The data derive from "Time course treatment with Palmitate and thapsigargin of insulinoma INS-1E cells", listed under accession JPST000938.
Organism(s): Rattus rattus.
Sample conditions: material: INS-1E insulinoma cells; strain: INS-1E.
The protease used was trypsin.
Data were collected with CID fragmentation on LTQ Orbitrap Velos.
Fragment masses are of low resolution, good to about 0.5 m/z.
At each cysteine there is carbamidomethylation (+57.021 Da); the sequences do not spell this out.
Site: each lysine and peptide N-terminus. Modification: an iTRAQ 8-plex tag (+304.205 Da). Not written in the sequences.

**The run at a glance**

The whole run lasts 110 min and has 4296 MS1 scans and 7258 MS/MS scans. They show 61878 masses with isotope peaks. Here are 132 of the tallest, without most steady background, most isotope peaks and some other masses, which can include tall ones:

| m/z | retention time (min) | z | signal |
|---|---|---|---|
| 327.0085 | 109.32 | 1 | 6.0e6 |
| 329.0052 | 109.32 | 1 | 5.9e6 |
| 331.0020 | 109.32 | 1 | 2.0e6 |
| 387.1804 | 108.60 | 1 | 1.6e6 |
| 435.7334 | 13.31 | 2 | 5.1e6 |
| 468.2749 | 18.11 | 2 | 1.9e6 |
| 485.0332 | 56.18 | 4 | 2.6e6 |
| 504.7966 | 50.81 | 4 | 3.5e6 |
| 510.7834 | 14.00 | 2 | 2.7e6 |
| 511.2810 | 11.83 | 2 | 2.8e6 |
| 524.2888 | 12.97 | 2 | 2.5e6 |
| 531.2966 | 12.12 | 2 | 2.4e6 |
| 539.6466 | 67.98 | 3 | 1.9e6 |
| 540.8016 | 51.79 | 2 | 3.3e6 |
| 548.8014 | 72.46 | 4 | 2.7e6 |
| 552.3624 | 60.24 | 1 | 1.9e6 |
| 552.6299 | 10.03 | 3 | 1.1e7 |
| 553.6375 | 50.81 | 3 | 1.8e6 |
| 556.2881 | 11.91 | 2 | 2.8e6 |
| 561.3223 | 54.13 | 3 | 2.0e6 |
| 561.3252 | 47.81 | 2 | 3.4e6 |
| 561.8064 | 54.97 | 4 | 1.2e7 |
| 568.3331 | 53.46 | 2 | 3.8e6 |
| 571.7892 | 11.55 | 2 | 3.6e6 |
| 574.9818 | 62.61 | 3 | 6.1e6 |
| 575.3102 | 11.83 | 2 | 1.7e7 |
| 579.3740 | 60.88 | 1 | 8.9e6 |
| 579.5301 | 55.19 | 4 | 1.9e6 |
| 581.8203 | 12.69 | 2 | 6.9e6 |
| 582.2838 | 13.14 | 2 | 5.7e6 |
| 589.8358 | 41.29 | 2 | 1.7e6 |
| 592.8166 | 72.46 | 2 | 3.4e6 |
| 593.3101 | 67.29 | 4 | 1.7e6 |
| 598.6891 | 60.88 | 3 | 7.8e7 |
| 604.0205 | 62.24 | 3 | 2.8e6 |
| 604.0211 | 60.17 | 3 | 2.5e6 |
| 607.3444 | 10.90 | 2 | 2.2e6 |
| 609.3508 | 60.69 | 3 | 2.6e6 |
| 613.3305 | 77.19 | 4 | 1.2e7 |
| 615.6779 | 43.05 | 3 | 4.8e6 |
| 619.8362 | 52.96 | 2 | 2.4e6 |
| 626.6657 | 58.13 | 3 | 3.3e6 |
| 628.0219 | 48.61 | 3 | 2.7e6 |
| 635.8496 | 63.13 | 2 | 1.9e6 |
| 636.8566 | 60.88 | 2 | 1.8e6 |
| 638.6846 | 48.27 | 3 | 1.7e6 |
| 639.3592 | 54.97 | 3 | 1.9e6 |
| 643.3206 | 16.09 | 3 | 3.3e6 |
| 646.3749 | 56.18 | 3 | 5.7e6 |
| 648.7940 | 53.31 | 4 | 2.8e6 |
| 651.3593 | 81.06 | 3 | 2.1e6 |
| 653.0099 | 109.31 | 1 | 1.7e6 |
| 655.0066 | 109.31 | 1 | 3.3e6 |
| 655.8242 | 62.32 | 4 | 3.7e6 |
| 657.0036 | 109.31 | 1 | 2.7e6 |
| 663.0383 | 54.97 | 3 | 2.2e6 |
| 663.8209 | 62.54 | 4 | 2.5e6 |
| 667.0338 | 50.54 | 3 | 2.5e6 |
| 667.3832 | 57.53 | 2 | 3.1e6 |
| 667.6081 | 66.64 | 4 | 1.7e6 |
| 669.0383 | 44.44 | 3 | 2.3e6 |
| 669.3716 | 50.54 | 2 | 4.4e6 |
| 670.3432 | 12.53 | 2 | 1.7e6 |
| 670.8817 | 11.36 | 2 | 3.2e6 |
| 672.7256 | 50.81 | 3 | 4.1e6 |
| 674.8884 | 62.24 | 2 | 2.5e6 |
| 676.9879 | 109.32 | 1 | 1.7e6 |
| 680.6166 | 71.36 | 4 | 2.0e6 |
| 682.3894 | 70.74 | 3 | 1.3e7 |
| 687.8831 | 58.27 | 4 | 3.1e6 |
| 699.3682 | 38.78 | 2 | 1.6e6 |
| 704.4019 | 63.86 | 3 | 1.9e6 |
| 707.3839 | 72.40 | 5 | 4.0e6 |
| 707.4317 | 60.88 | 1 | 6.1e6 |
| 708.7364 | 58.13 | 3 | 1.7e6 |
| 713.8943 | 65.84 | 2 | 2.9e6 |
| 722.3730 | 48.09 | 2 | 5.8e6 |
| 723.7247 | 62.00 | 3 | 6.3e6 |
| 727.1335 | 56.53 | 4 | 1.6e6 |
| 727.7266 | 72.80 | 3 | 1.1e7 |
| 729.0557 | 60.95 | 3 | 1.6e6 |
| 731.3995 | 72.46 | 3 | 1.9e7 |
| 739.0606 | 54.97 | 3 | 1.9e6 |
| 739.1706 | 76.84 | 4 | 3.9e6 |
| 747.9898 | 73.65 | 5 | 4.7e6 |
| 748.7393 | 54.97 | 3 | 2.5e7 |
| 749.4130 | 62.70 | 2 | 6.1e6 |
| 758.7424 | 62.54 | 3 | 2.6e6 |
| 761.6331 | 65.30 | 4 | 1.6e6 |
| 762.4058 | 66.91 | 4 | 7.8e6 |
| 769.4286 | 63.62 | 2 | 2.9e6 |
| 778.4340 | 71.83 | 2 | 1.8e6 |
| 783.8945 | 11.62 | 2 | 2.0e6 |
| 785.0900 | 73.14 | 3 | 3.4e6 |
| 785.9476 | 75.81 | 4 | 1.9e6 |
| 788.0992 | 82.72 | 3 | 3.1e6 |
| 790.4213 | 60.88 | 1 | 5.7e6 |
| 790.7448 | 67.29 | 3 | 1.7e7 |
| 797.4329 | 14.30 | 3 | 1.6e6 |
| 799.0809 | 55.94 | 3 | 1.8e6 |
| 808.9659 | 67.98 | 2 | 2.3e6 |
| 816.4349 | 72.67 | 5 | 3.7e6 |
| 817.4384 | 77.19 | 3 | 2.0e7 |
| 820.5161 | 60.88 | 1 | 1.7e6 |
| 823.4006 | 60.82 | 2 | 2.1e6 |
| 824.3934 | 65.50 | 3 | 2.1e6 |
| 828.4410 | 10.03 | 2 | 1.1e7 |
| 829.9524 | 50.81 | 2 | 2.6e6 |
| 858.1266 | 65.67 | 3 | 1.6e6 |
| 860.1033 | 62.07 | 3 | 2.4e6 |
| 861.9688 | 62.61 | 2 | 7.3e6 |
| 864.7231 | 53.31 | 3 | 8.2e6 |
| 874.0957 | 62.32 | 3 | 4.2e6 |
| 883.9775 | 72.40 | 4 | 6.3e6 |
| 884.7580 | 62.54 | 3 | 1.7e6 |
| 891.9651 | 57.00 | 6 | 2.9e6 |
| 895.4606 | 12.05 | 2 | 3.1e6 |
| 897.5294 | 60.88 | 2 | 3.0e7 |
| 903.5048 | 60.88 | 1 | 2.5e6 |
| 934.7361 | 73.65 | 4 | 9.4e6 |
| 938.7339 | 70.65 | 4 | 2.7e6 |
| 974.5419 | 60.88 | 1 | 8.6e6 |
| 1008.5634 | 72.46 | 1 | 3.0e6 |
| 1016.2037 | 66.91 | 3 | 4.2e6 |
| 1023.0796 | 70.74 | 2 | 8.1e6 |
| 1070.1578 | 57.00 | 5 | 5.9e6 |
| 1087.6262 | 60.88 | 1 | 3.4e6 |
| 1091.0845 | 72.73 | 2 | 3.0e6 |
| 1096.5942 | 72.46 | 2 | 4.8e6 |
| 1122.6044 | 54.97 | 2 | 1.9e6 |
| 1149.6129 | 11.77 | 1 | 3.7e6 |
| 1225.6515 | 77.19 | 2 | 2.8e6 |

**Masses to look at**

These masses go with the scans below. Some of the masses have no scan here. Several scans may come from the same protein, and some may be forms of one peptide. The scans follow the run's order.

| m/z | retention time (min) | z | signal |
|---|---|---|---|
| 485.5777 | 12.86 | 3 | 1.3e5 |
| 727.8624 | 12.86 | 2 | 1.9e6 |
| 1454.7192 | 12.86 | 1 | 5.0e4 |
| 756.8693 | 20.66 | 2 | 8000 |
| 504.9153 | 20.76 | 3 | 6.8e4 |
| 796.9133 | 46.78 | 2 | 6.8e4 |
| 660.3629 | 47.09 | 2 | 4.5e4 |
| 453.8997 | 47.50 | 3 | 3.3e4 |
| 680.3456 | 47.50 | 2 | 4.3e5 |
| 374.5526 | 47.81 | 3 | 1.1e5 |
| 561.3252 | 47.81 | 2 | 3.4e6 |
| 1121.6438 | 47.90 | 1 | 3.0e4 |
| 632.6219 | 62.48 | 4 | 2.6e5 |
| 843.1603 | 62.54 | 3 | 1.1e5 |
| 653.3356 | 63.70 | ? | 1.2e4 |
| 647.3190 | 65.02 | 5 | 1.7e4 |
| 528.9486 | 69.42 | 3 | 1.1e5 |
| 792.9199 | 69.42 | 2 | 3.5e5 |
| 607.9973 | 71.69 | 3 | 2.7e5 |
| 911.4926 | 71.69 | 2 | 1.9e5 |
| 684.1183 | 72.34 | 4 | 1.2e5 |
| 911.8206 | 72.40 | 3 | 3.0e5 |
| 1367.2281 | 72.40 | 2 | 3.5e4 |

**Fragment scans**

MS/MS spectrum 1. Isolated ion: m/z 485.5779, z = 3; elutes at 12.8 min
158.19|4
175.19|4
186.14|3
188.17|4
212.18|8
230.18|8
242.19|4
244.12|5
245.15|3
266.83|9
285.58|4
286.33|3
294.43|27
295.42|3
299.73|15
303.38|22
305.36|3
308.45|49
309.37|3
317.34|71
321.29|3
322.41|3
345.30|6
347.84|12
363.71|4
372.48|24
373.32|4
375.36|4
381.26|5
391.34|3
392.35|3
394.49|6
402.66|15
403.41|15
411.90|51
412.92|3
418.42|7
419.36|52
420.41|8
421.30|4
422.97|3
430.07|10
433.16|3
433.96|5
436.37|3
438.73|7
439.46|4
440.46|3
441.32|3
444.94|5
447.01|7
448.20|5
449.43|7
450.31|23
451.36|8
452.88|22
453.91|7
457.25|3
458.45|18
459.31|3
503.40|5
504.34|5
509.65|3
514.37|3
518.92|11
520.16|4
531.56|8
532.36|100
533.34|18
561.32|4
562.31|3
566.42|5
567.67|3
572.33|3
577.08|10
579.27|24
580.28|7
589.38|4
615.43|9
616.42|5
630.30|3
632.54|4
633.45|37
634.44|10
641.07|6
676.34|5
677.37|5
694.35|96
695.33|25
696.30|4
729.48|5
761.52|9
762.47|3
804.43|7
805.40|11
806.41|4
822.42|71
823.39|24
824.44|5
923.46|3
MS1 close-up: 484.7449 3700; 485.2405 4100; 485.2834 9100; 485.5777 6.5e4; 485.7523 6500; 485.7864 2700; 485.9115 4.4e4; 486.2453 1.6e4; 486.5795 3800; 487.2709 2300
Candidate sequences: {"NLTQDEM(+15.99)QR": "99%"}
Fragment matches: y1 at 175.19, b2(2+) at 266.83, y2 at 303.38, b3(2+) at 317.34, y5(2+) at 347.84, b4-18(2+) at 372.48, a1 at 391.34, y6(2+) at 411.90, b1 at 419.36, b1 isotope at 420.41, b5-18(2+) at 430.07, y3 at 450.31, y3 isotope at 451.36, b2-18 at 514.37, y8(2+) at 518.92, b2 at 532.36, b2 isotope at 533.34, b7(2+) at 577.08, y4 at 579.27, y4 isotope at 580.28, b3-18 at 615.43, b3 at 633.45, b3 isotope at 634.44, y5 at 694.35, y5 isotope at 695.33, b4 at 761.52, b4 isotope at 762.47, y6-17 at 805.40, y6-17 isotope at 806.41, y6 at 822.42, y6 isotope at 823.39, y7 at 923.46

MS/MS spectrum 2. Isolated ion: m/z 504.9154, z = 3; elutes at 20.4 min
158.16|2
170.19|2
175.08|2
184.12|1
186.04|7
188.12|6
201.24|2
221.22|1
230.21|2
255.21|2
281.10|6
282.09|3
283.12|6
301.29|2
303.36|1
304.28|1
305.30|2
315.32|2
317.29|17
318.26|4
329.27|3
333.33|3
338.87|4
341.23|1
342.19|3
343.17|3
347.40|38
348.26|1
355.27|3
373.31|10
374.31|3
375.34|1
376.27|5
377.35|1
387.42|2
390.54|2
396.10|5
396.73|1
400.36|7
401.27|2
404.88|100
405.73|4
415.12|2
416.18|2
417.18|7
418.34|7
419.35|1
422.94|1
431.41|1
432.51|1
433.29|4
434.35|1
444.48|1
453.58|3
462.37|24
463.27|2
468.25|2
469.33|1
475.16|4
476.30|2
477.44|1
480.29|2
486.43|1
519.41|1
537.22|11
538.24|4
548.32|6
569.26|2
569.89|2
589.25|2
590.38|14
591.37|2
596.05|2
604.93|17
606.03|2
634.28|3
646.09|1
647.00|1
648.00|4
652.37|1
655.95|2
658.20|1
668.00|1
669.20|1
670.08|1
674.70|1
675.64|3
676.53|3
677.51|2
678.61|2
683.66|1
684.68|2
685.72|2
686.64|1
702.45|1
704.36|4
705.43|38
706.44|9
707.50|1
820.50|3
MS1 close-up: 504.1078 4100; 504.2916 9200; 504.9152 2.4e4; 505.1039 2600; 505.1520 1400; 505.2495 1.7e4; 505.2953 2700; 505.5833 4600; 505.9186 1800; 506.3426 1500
Candidate sequences: {"IGDDDRGSW(+31.99)R": "90%"}
Fragment matches: y5(2+) at 347.40, y6(2+) at 404.88, b1 at 418.34, b1 isotope at 419.35, y7(2+) at 462.37, y3 at 480.29, y4 at 537.22, y4 isotope at 538.24, y9(2+) at 548.32, b3 at 590.38, b3 isotope at 591.37, b4 at 705.43, b4 isotope at 706.44, b5 at 820.50

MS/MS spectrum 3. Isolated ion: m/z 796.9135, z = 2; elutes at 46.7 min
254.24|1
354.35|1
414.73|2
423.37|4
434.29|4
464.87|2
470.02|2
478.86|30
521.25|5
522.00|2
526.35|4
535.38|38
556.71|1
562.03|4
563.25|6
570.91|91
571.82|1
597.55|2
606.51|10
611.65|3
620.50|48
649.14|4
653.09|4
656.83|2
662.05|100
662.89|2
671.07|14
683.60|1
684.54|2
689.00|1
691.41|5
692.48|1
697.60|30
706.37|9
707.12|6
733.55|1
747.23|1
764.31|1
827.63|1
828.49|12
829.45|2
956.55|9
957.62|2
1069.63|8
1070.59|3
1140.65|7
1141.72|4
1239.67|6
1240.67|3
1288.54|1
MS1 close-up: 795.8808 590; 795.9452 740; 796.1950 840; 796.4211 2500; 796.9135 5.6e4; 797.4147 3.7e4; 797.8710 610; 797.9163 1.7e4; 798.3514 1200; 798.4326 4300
Candidate sequences: {"EEQHQLAVTAY": "99%"}
Fragment matches: b1 at 434.29, b5(2+) at 478.86, a2 at 535.38, b2 at 563.25, b7(2+) at 570.91, b8(2+) at 620.50, b9-18(2+) at 662.05, b9(2+) at 671.07, b3 at 691.41, b3 isotope at 692.48, b10-18(2+) at 697.60, b10(2+) at 706.37, b4 at 828.49, b4 isotope at 829.45, b5 at 956.55, b5 isotope at 957.62, b6 at 1069.63, b6 isotope at 1070.59, b7 at 1140.65, b8 at 1239.67, b8 isotope at 1240.67

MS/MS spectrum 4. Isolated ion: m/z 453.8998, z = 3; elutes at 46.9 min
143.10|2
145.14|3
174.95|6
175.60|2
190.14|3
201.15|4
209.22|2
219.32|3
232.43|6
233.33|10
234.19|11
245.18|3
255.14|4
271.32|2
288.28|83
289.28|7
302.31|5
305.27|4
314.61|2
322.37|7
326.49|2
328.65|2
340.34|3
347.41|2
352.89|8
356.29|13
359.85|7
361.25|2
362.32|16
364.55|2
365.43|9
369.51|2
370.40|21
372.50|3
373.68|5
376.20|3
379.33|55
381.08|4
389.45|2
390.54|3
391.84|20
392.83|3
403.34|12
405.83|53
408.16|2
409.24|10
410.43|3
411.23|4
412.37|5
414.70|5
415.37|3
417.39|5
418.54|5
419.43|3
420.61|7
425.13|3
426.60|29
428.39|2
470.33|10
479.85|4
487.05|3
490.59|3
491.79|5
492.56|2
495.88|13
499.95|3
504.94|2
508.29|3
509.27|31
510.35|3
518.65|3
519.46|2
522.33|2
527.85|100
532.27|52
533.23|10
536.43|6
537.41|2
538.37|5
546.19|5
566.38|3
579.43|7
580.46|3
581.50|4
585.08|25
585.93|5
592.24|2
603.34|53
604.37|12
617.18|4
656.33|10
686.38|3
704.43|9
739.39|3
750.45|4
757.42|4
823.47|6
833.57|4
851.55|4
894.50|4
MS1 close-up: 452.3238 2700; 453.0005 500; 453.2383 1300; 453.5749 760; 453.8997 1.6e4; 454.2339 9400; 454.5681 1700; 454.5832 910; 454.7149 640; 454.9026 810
Candidate sequences: {"GM(+15.99)FTAEDLR": "99%"}
Fragment matches: y2 at 288.28, y6(2+) at 352.89, b1 at 362.32, b4-18(2+) at 370.40, b4(2+) at 379.33, y3 at 403.34, b5-18(2+) at 405.83, y7(2+) at 426.60, b6-18(2+) at 470.33, b2 at 509.27, b2 isotope at 510.35, b7-18(2+) at 527.85, y4 at 532.27, y4 isotope at 533.23, y5 at 603.34, y5 isotope at 604.37, b3 at 656.33, y6 at 704.43, b4 at 757.42, y7 at 851.55

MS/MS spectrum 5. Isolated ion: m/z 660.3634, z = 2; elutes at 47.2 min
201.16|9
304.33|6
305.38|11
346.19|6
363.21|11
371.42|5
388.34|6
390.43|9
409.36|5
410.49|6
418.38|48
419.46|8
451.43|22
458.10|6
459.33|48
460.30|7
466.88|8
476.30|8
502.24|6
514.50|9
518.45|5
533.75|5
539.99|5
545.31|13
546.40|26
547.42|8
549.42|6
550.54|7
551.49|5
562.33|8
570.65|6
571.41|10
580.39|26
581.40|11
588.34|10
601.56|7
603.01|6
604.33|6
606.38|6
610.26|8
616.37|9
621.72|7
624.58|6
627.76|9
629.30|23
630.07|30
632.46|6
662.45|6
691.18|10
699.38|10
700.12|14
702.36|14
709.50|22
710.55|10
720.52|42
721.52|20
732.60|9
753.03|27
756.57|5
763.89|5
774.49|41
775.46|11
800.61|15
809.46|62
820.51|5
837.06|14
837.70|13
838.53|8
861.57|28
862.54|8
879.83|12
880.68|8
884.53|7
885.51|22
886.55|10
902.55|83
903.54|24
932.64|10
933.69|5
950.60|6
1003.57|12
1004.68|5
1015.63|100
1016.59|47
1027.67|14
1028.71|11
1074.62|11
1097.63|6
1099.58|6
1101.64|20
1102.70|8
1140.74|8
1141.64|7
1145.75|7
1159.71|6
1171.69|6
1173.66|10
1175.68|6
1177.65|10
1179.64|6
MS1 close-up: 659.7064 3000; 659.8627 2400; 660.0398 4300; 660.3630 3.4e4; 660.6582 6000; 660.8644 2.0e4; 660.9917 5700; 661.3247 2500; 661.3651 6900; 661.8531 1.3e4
Candidate sequences: {"LQDAEAAAAR": "99%"}
Fragment matches: y4 at 388.34, a1 at 390.43, b1 at 418.38, b1 isotope at 419.46, y5 at 459.33, y5 isotope at 460.30, a2 at 518.45, b2 at 546.40, b2 isotope at 547.42, y6-17 at 571.41, y6 at 588.34, b4 at 732.60, y8 at 774.49, y8 isotope at 775.46, b5 at 861.57, b5 isotope at 862.54, y9-18 at 884.53, y9-17 at 885.51, y9-17 isotope at 886.55, y9 at 902.55, y9 isotope at 903.54, b6 at 932.64, b6 isotope at 933.69, b7 at 1003.57, b7 isotope at 1004.68, b8 at 1074.62, b9 at 1145.75

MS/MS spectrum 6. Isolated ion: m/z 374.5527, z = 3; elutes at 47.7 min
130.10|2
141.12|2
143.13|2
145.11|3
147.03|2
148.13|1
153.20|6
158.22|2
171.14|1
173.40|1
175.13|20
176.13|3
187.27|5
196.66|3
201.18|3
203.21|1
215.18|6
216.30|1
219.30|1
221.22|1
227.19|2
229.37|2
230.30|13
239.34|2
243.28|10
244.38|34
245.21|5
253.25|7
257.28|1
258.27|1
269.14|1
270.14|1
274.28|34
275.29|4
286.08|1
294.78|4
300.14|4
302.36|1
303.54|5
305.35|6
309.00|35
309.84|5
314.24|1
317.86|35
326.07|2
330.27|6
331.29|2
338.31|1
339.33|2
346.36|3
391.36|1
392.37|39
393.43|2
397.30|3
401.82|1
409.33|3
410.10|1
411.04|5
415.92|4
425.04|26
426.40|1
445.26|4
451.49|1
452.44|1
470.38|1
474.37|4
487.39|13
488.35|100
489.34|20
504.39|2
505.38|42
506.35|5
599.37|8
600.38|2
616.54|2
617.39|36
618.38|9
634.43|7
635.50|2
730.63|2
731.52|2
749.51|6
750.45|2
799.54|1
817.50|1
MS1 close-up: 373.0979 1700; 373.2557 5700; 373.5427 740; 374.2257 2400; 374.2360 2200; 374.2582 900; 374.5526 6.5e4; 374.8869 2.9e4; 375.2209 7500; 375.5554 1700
Candidate sequences: {"SLEDVVR": "99%"}
Fragment matches: y1 at 175.13, y2 at 274.28, y5(2+) at 309.00, b3(2+) at 317.86, b1 at 392.37, b1 isotope at 393.43, b5(2+) at 425.04, b6(2+) at 474.37, b2-18 at 487.39, y4 at 488.35, y4 isotope at 489.34, b2 at 505.38, b2 isotope at 506.35, y5-18 at 599.37, y5 at 617.39, y5 isotope at 618.38, b3 at 634.43, b3 isotope at 635.50, b4 at 749.51, b4 isotope at 750.45

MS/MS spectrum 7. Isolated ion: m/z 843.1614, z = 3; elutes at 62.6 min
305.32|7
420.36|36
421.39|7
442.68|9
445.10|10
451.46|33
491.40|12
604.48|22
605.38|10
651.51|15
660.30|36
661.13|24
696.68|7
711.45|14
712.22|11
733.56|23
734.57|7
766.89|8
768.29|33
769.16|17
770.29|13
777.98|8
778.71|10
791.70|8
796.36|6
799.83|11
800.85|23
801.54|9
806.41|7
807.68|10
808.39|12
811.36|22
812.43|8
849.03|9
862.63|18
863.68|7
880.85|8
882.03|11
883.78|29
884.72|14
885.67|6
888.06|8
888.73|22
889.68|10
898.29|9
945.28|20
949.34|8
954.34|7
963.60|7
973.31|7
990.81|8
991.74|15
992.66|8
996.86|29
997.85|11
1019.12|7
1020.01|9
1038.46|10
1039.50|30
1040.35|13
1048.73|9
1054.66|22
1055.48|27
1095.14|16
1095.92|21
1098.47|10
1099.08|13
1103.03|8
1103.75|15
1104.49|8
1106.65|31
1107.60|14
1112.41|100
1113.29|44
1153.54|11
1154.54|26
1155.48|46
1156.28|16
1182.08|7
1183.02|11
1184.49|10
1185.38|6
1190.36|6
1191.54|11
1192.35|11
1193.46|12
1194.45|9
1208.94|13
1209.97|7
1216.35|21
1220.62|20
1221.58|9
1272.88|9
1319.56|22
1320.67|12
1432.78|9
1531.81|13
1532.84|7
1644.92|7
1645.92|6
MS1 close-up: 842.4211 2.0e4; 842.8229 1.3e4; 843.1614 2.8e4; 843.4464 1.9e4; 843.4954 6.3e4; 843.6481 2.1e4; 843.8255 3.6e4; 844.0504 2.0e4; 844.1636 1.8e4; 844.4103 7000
Candidate sequences: {"DALEEEDNVLVLKK": "99%"}
Fragment matches: b1 at 420.36, b1 isotope at 421.39, y2(2+) at 442.68, y1 at 451.46, b2 at 491.40, b3 at 604.48, b3 isotope at 605.38, b9-18(2+) at 651.51, b9(2+) at 660.30, b4 at 733.56, b4 isotope at 734.57, b5 at 862.63, b5 isotope at 863.68, y2 at 883.78, y2 isotope at 884.72, y10(2+) at 898.29, a6 at 963.60, b6 at 991.74, b6 isotope at 992.66, y3 at 996.86, y3 isotope at 997.85, y12(2+) at 1019.12, b13(2+) at 1039.50, y13(2+) at 1054.66, y4 at 1095.92, b7 at 1106.65, b7 isotope at 1107.60, y5 at 1208.94, y5 isotope at 1209.97, b8 at 1220.62, b8 isotope at 1221.58, b10 at 1432.78, b11 at 1531.81, b11 isotope at 1532.84, b12 at 1644.92, b12 isotope at 1645.92

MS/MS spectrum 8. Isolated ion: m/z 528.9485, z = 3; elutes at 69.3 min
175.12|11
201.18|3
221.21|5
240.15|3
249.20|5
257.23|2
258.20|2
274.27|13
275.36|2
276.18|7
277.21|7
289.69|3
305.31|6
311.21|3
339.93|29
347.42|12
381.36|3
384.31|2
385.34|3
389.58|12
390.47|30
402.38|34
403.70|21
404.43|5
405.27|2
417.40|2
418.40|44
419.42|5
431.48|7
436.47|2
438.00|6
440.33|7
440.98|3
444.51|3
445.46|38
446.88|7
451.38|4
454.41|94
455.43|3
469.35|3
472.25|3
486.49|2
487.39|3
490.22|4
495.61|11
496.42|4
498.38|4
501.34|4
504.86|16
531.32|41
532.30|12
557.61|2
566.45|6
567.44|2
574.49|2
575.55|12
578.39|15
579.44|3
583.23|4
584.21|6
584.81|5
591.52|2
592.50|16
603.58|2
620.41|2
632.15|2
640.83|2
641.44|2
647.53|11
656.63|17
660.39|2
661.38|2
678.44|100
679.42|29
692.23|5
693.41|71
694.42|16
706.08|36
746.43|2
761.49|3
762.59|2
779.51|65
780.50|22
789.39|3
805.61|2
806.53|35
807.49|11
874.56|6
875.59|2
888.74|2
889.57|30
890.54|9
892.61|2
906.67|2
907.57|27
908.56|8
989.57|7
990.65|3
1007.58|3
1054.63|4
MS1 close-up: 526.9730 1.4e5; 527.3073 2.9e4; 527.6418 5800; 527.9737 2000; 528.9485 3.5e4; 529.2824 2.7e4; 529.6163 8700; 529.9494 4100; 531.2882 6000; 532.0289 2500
Candidate sequences: {"LCDLTFEQVR": "99%"}
Fragment matches: y1 at 175.12, y2 at 274.27, y5(2+) at 339.93, b3(2+) at 347.42, y3-18 at 384.31, y3-17 at 385.34, y6(2+) or a1 at 390.47, y3 at 402.38, b1 at 418.40, b1 isotope at 419.42, b5-18(2+) at 445.46, y7(2+) at 446.88, b5(2+) at 454.41, y4 at 531.32, y4 isotope at 532.30, y9-18(2+) at 575.55, b2 at 578.39, b2 isotope at 579.44, b7(2+) at 592.50, b8-18(2+) at 647.53, b8(2+) at 656.63, y5 at 678.44, y5 isotope at 679.42, b3 at 693.41, b3 isotope at 694.42, b9(2+) at 706.08, y6 at 779.51, y6 isotope at 780.50, b4 at 806.53, b4 isotope at 807.49, b5-18 at 889.57, b5-18 isotope at 890.54, y7 at 892.61, b5 at 907.57, b5 isotope at 908.56, y8 at 1007.58, b6 at 1054.63

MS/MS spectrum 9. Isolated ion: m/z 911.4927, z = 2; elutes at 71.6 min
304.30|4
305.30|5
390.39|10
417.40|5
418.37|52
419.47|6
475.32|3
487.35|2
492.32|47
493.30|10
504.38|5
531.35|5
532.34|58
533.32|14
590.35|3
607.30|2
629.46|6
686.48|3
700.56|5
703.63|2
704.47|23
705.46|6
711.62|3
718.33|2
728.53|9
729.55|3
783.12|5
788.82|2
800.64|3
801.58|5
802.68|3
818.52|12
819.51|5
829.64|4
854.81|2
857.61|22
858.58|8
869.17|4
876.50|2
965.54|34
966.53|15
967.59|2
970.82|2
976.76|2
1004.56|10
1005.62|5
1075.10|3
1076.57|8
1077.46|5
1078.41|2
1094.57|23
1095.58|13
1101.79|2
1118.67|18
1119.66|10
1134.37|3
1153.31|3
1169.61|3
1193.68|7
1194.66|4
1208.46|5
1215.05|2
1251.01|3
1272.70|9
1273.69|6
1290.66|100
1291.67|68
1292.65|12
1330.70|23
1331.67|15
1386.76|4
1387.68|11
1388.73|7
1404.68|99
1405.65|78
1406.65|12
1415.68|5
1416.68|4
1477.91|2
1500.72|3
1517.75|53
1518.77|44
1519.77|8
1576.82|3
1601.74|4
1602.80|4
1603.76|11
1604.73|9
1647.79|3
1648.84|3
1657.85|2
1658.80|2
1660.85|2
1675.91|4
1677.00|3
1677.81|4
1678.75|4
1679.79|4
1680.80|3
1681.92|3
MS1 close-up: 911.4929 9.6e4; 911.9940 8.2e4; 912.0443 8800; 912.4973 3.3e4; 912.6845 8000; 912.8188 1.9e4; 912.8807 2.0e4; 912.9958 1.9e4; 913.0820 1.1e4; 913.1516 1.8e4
Candidate sequences: {"INPVEFNPDFVAR": "99%"}
Fragment matches: a1 at 390.39, b1 at 418.37, b1 isotope at 419.47, y4-17 at 475.32, y4 at 492.32, y4 isotope at 493.30, a2 at 504.38, b2 at 532.34, b2 isotope at 533.32, y5-17 at 590.35, y5 at 607.30, b3 at 629.46, y6-18 at 686.48, a4 at 700.56, y6 at 704.47, y6 isotope at 705.46, b4-17 at 711.62, b4 at 728.53, b4 isotope at 729.55, y7 at 818.52, y7 isotope at 819.51, a5 at 829.64, b5 at 857.61, b5 isotope at 858.58, y8 at 965.54, y8 isotope at 966.53, b6 at 1004.56, b6 isotope at 1005.62, y9-18 at 1076.57, y9 at 1094.57, y9 isotope at 1095.58, b7 at 1118.67, b7 isotope at 1119.66, y10 at 1193.68, y10 isotope at 1194.66, y11-18 at 1272.70, y11 at 1290.66, y11 isotope at 1291.67, b9 at 1330.70, b9 isotope at 1331.67, y12-18 at 1386.76, y12-17 at 1387.68, y12-17 isotope at 1388.73, y12 at 1404.68, y12 isotope at 1405.65, b10 at 1477.91, b11 at 1576.82

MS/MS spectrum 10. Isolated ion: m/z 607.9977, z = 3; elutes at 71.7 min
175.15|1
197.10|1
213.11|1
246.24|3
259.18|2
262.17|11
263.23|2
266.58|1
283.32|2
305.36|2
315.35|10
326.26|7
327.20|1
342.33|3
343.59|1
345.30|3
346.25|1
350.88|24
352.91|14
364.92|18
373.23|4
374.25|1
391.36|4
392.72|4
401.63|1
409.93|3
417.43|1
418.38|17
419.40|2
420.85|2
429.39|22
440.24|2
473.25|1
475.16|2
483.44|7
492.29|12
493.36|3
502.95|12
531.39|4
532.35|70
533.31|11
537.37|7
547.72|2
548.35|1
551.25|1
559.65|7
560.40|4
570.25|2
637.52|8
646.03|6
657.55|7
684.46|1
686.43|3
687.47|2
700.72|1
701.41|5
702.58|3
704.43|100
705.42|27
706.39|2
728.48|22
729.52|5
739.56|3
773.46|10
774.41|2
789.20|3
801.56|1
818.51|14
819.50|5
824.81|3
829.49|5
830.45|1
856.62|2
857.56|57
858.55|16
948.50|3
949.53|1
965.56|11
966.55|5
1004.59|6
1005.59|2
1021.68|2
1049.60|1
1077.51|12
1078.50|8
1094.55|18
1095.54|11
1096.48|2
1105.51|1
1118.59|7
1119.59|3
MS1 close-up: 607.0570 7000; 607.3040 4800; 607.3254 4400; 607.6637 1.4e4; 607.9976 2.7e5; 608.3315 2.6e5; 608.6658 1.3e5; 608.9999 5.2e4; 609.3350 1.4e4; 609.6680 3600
Same neutral mass as scan 9, at another charge and at about the same time. Recurring here: scan 9's b5, b6, b7, y4, y6, y7, y8 and y9.
Candidate sequences: {"INPVEFNPDFVAR": "99%"}
Fragment matches: y2 at 246.24, b3(2+) at 315.35, y3 at 345.30, y6(2+) at 352.91, b4(2+) at 364.92, y7(2+) at 409.93, b1 at 418.38, b1 isotope at 419.40, b5(2+) at 429.39, y8(2+) at 483.44, y4 at 492.29, y4 isotope at 493.36, b6(2+) at 502.95, b2 at 532.35, b2 isotope at 533.31, y11(2+) at 646.03, y6-18 at 686.43, y6-18 isotope at 687.47, y6 at 704.43, y6 isotope at 705.42, b4 at 728.48, b4 isotope at 729.52, b10(2+) at 739.56, b11(2+) at 789.20, y7 at 818.51, y7 isotope at 819.50, b5 at 857.56, b5 isotope at 858.55, y8-17 at 948.50, y8-17 isotope at 949.53, y8 at 965.56, y8 isotope at 966.55, b6 at 1004.59, b6 isotope at 1005.59, y9-17 at 1077.51, y9-17 isotope at 1078.50, y9 at 1094.55, y9 isotope at 1095.54, b7 at 1118.59, b7 isotope at 1119.59

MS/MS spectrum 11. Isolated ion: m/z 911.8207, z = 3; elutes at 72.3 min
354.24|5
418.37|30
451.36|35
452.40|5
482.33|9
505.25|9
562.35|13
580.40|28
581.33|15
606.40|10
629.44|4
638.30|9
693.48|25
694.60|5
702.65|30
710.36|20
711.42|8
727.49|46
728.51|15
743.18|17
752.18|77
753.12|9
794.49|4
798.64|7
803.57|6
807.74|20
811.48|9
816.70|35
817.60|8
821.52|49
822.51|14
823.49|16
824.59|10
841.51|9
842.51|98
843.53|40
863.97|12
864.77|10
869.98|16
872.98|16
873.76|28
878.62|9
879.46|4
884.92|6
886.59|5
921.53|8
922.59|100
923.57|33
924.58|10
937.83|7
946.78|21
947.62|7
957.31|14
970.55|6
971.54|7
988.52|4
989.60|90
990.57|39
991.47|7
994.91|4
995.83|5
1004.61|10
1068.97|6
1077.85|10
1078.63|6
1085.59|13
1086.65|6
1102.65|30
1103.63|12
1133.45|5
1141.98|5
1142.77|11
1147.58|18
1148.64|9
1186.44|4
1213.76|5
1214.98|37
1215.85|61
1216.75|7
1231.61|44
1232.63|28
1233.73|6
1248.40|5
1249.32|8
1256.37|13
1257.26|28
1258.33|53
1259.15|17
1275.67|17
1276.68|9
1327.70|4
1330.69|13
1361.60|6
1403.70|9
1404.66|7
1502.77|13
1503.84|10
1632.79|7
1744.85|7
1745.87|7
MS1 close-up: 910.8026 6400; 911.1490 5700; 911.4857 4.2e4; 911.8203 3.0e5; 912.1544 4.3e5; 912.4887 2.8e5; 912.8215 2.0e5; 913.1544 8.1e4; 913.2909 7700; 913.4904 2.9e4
Candidate sequences: {"LSTSQTPQQQVELFDFEK": "99%"}
Fragment matches: b1 at 418.37, y1 at 451.36, y1 isotope at 452.40, b2 at 505.25, y2-18 at 562.35, y2 at 580.40, b3 at 606.40, b9-18(2+) at 629.44, b9(2+) at 638.30, b4 at 693.48, b4 isotope at 694.60, b10(2+) at 702.65, y3 at 727.49, y3 isotope at 728.51, b11-18(2+) at 743.18, b11(2+) at 752.18, b5-18 at 803.57, b12(2+) at 816.70, b5 at 821.52, b5 isotope at 822.51, y4 at 842.51, y4 isotope at 843.53, b13-18(2+) at 863.97, b13(2+) at 872.98, b6 at 922.59, b6 isotope at 923.57, b14(2+) at 946.78, y13(2+) at 957.31, y5-18 at 971.54, y5 at 989.60, y5 isotope at 990.57, b16(2+) at 1077.85, y6-17 at 1085.59, y6-17 isotope at 1086.65, y6 at 1102.65, y6 isotope at 1103.63, b8 at 1147.58, b8 isotope at 1148.64, y7-18 at 1213.76, y7 at 1231.61, y7 isotope at 1232.63, b9 at 1275.67, b9 isotope at 1276.68, y8 at 1330.69, b10 at 1403.70, b10 isotope at 1404.66, b11 at 1502.77, b11 isotope at 1503.84, b13 at 1744.85, b13 isotope at 1745.87

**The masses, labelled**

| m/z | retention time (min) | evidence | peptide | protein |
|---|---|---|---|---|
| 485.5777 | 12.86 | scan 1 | NLTQDEM(+15.99)QR | Eif3a |
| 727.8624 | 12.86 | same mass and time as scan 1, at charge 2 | NLTQDEM(+15.99)QR | Eif3a |
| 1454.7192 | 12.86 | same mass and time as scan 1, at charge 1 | NLTQDEM(+15.99)QR | Eif3a |
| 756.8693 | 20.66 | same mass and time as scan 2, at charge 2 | IGDDDRGSW(+31.99)R | Eif3a |
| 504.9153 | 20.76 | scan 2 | IGDDDRGSW(+31.99)R | Eif3a |
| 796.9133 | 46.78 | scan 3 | EEQHQLAVTAY | Eif3a |
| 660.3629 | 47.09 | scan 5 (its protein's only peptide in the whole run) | LQDAEAAAAR | Pcnt (rests on one peptide) |
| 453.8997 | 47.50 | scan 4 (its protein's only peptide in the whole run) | GM(+15.99)FTAEDLR | Atp6v1f (rests on one peptide) |
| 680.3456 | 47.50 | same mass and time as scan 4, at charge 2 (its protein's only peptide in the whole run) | GM(+15.99)FTAEDLR | Atp6v1f (rests on one peptide) |
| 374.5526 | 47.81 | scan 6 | SLEDVVR | Eif3a |
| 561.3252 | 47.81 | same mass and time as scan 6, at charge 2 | SLEDVVR | Eif3a |
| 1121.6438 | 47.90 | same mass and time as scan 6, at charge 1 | SLEDVVR | Eif3a |
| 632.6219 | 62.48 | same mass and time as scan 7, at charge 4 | DALEEEDNVLVLKK | P4hb |
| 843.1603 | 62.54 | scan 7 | DALEEEDNVLVLKK | P4hb |
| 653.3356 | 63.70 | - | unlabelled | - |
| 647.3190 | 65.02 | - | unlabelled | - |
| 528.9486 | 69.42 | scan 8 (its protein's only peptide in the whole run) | LCDLTFEQVR | Gde1 (rests on one peptide) |
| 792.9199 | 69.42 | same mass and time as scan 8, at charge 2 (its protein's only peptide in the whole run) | LCDLTFEQVR | Gde1 (rests on one peptide) |
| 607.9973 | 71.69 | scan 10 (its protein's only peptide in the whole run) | INPVEFNPDFVAR | Trmt112 (rests on one peptide) |
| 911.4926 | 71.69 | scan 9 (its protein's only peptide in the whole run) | INPVEFNPDFVAR | Trmt112 (rests on one peptide) |
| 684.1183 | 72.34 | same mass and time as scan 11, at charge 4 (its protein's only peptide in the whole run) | LSTSQTPQQQVELFDFEK | Cpt1a (rests on one peptide) |
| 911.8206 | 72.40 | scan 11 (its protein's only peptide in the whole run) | LSTSQTPQQQVELFDFEK | Cpt1a (rests on one peptide) |
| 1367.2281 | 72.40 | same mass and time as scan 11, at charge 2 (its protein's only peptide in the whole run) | LSTSQTPQQQVELFDFEK | Cpt1a (rests on one peptide) |

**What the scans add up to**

- Scans 1, 2, 3 and 6: 4 peptides of Eukaryotic translation initiation factor 3 subunit A (Eif3a, Q1JU68, Rattus norvegicus). These scans cover residues 85-91, 309-317, 547-557 and 1001-1010 of its 1354 residues.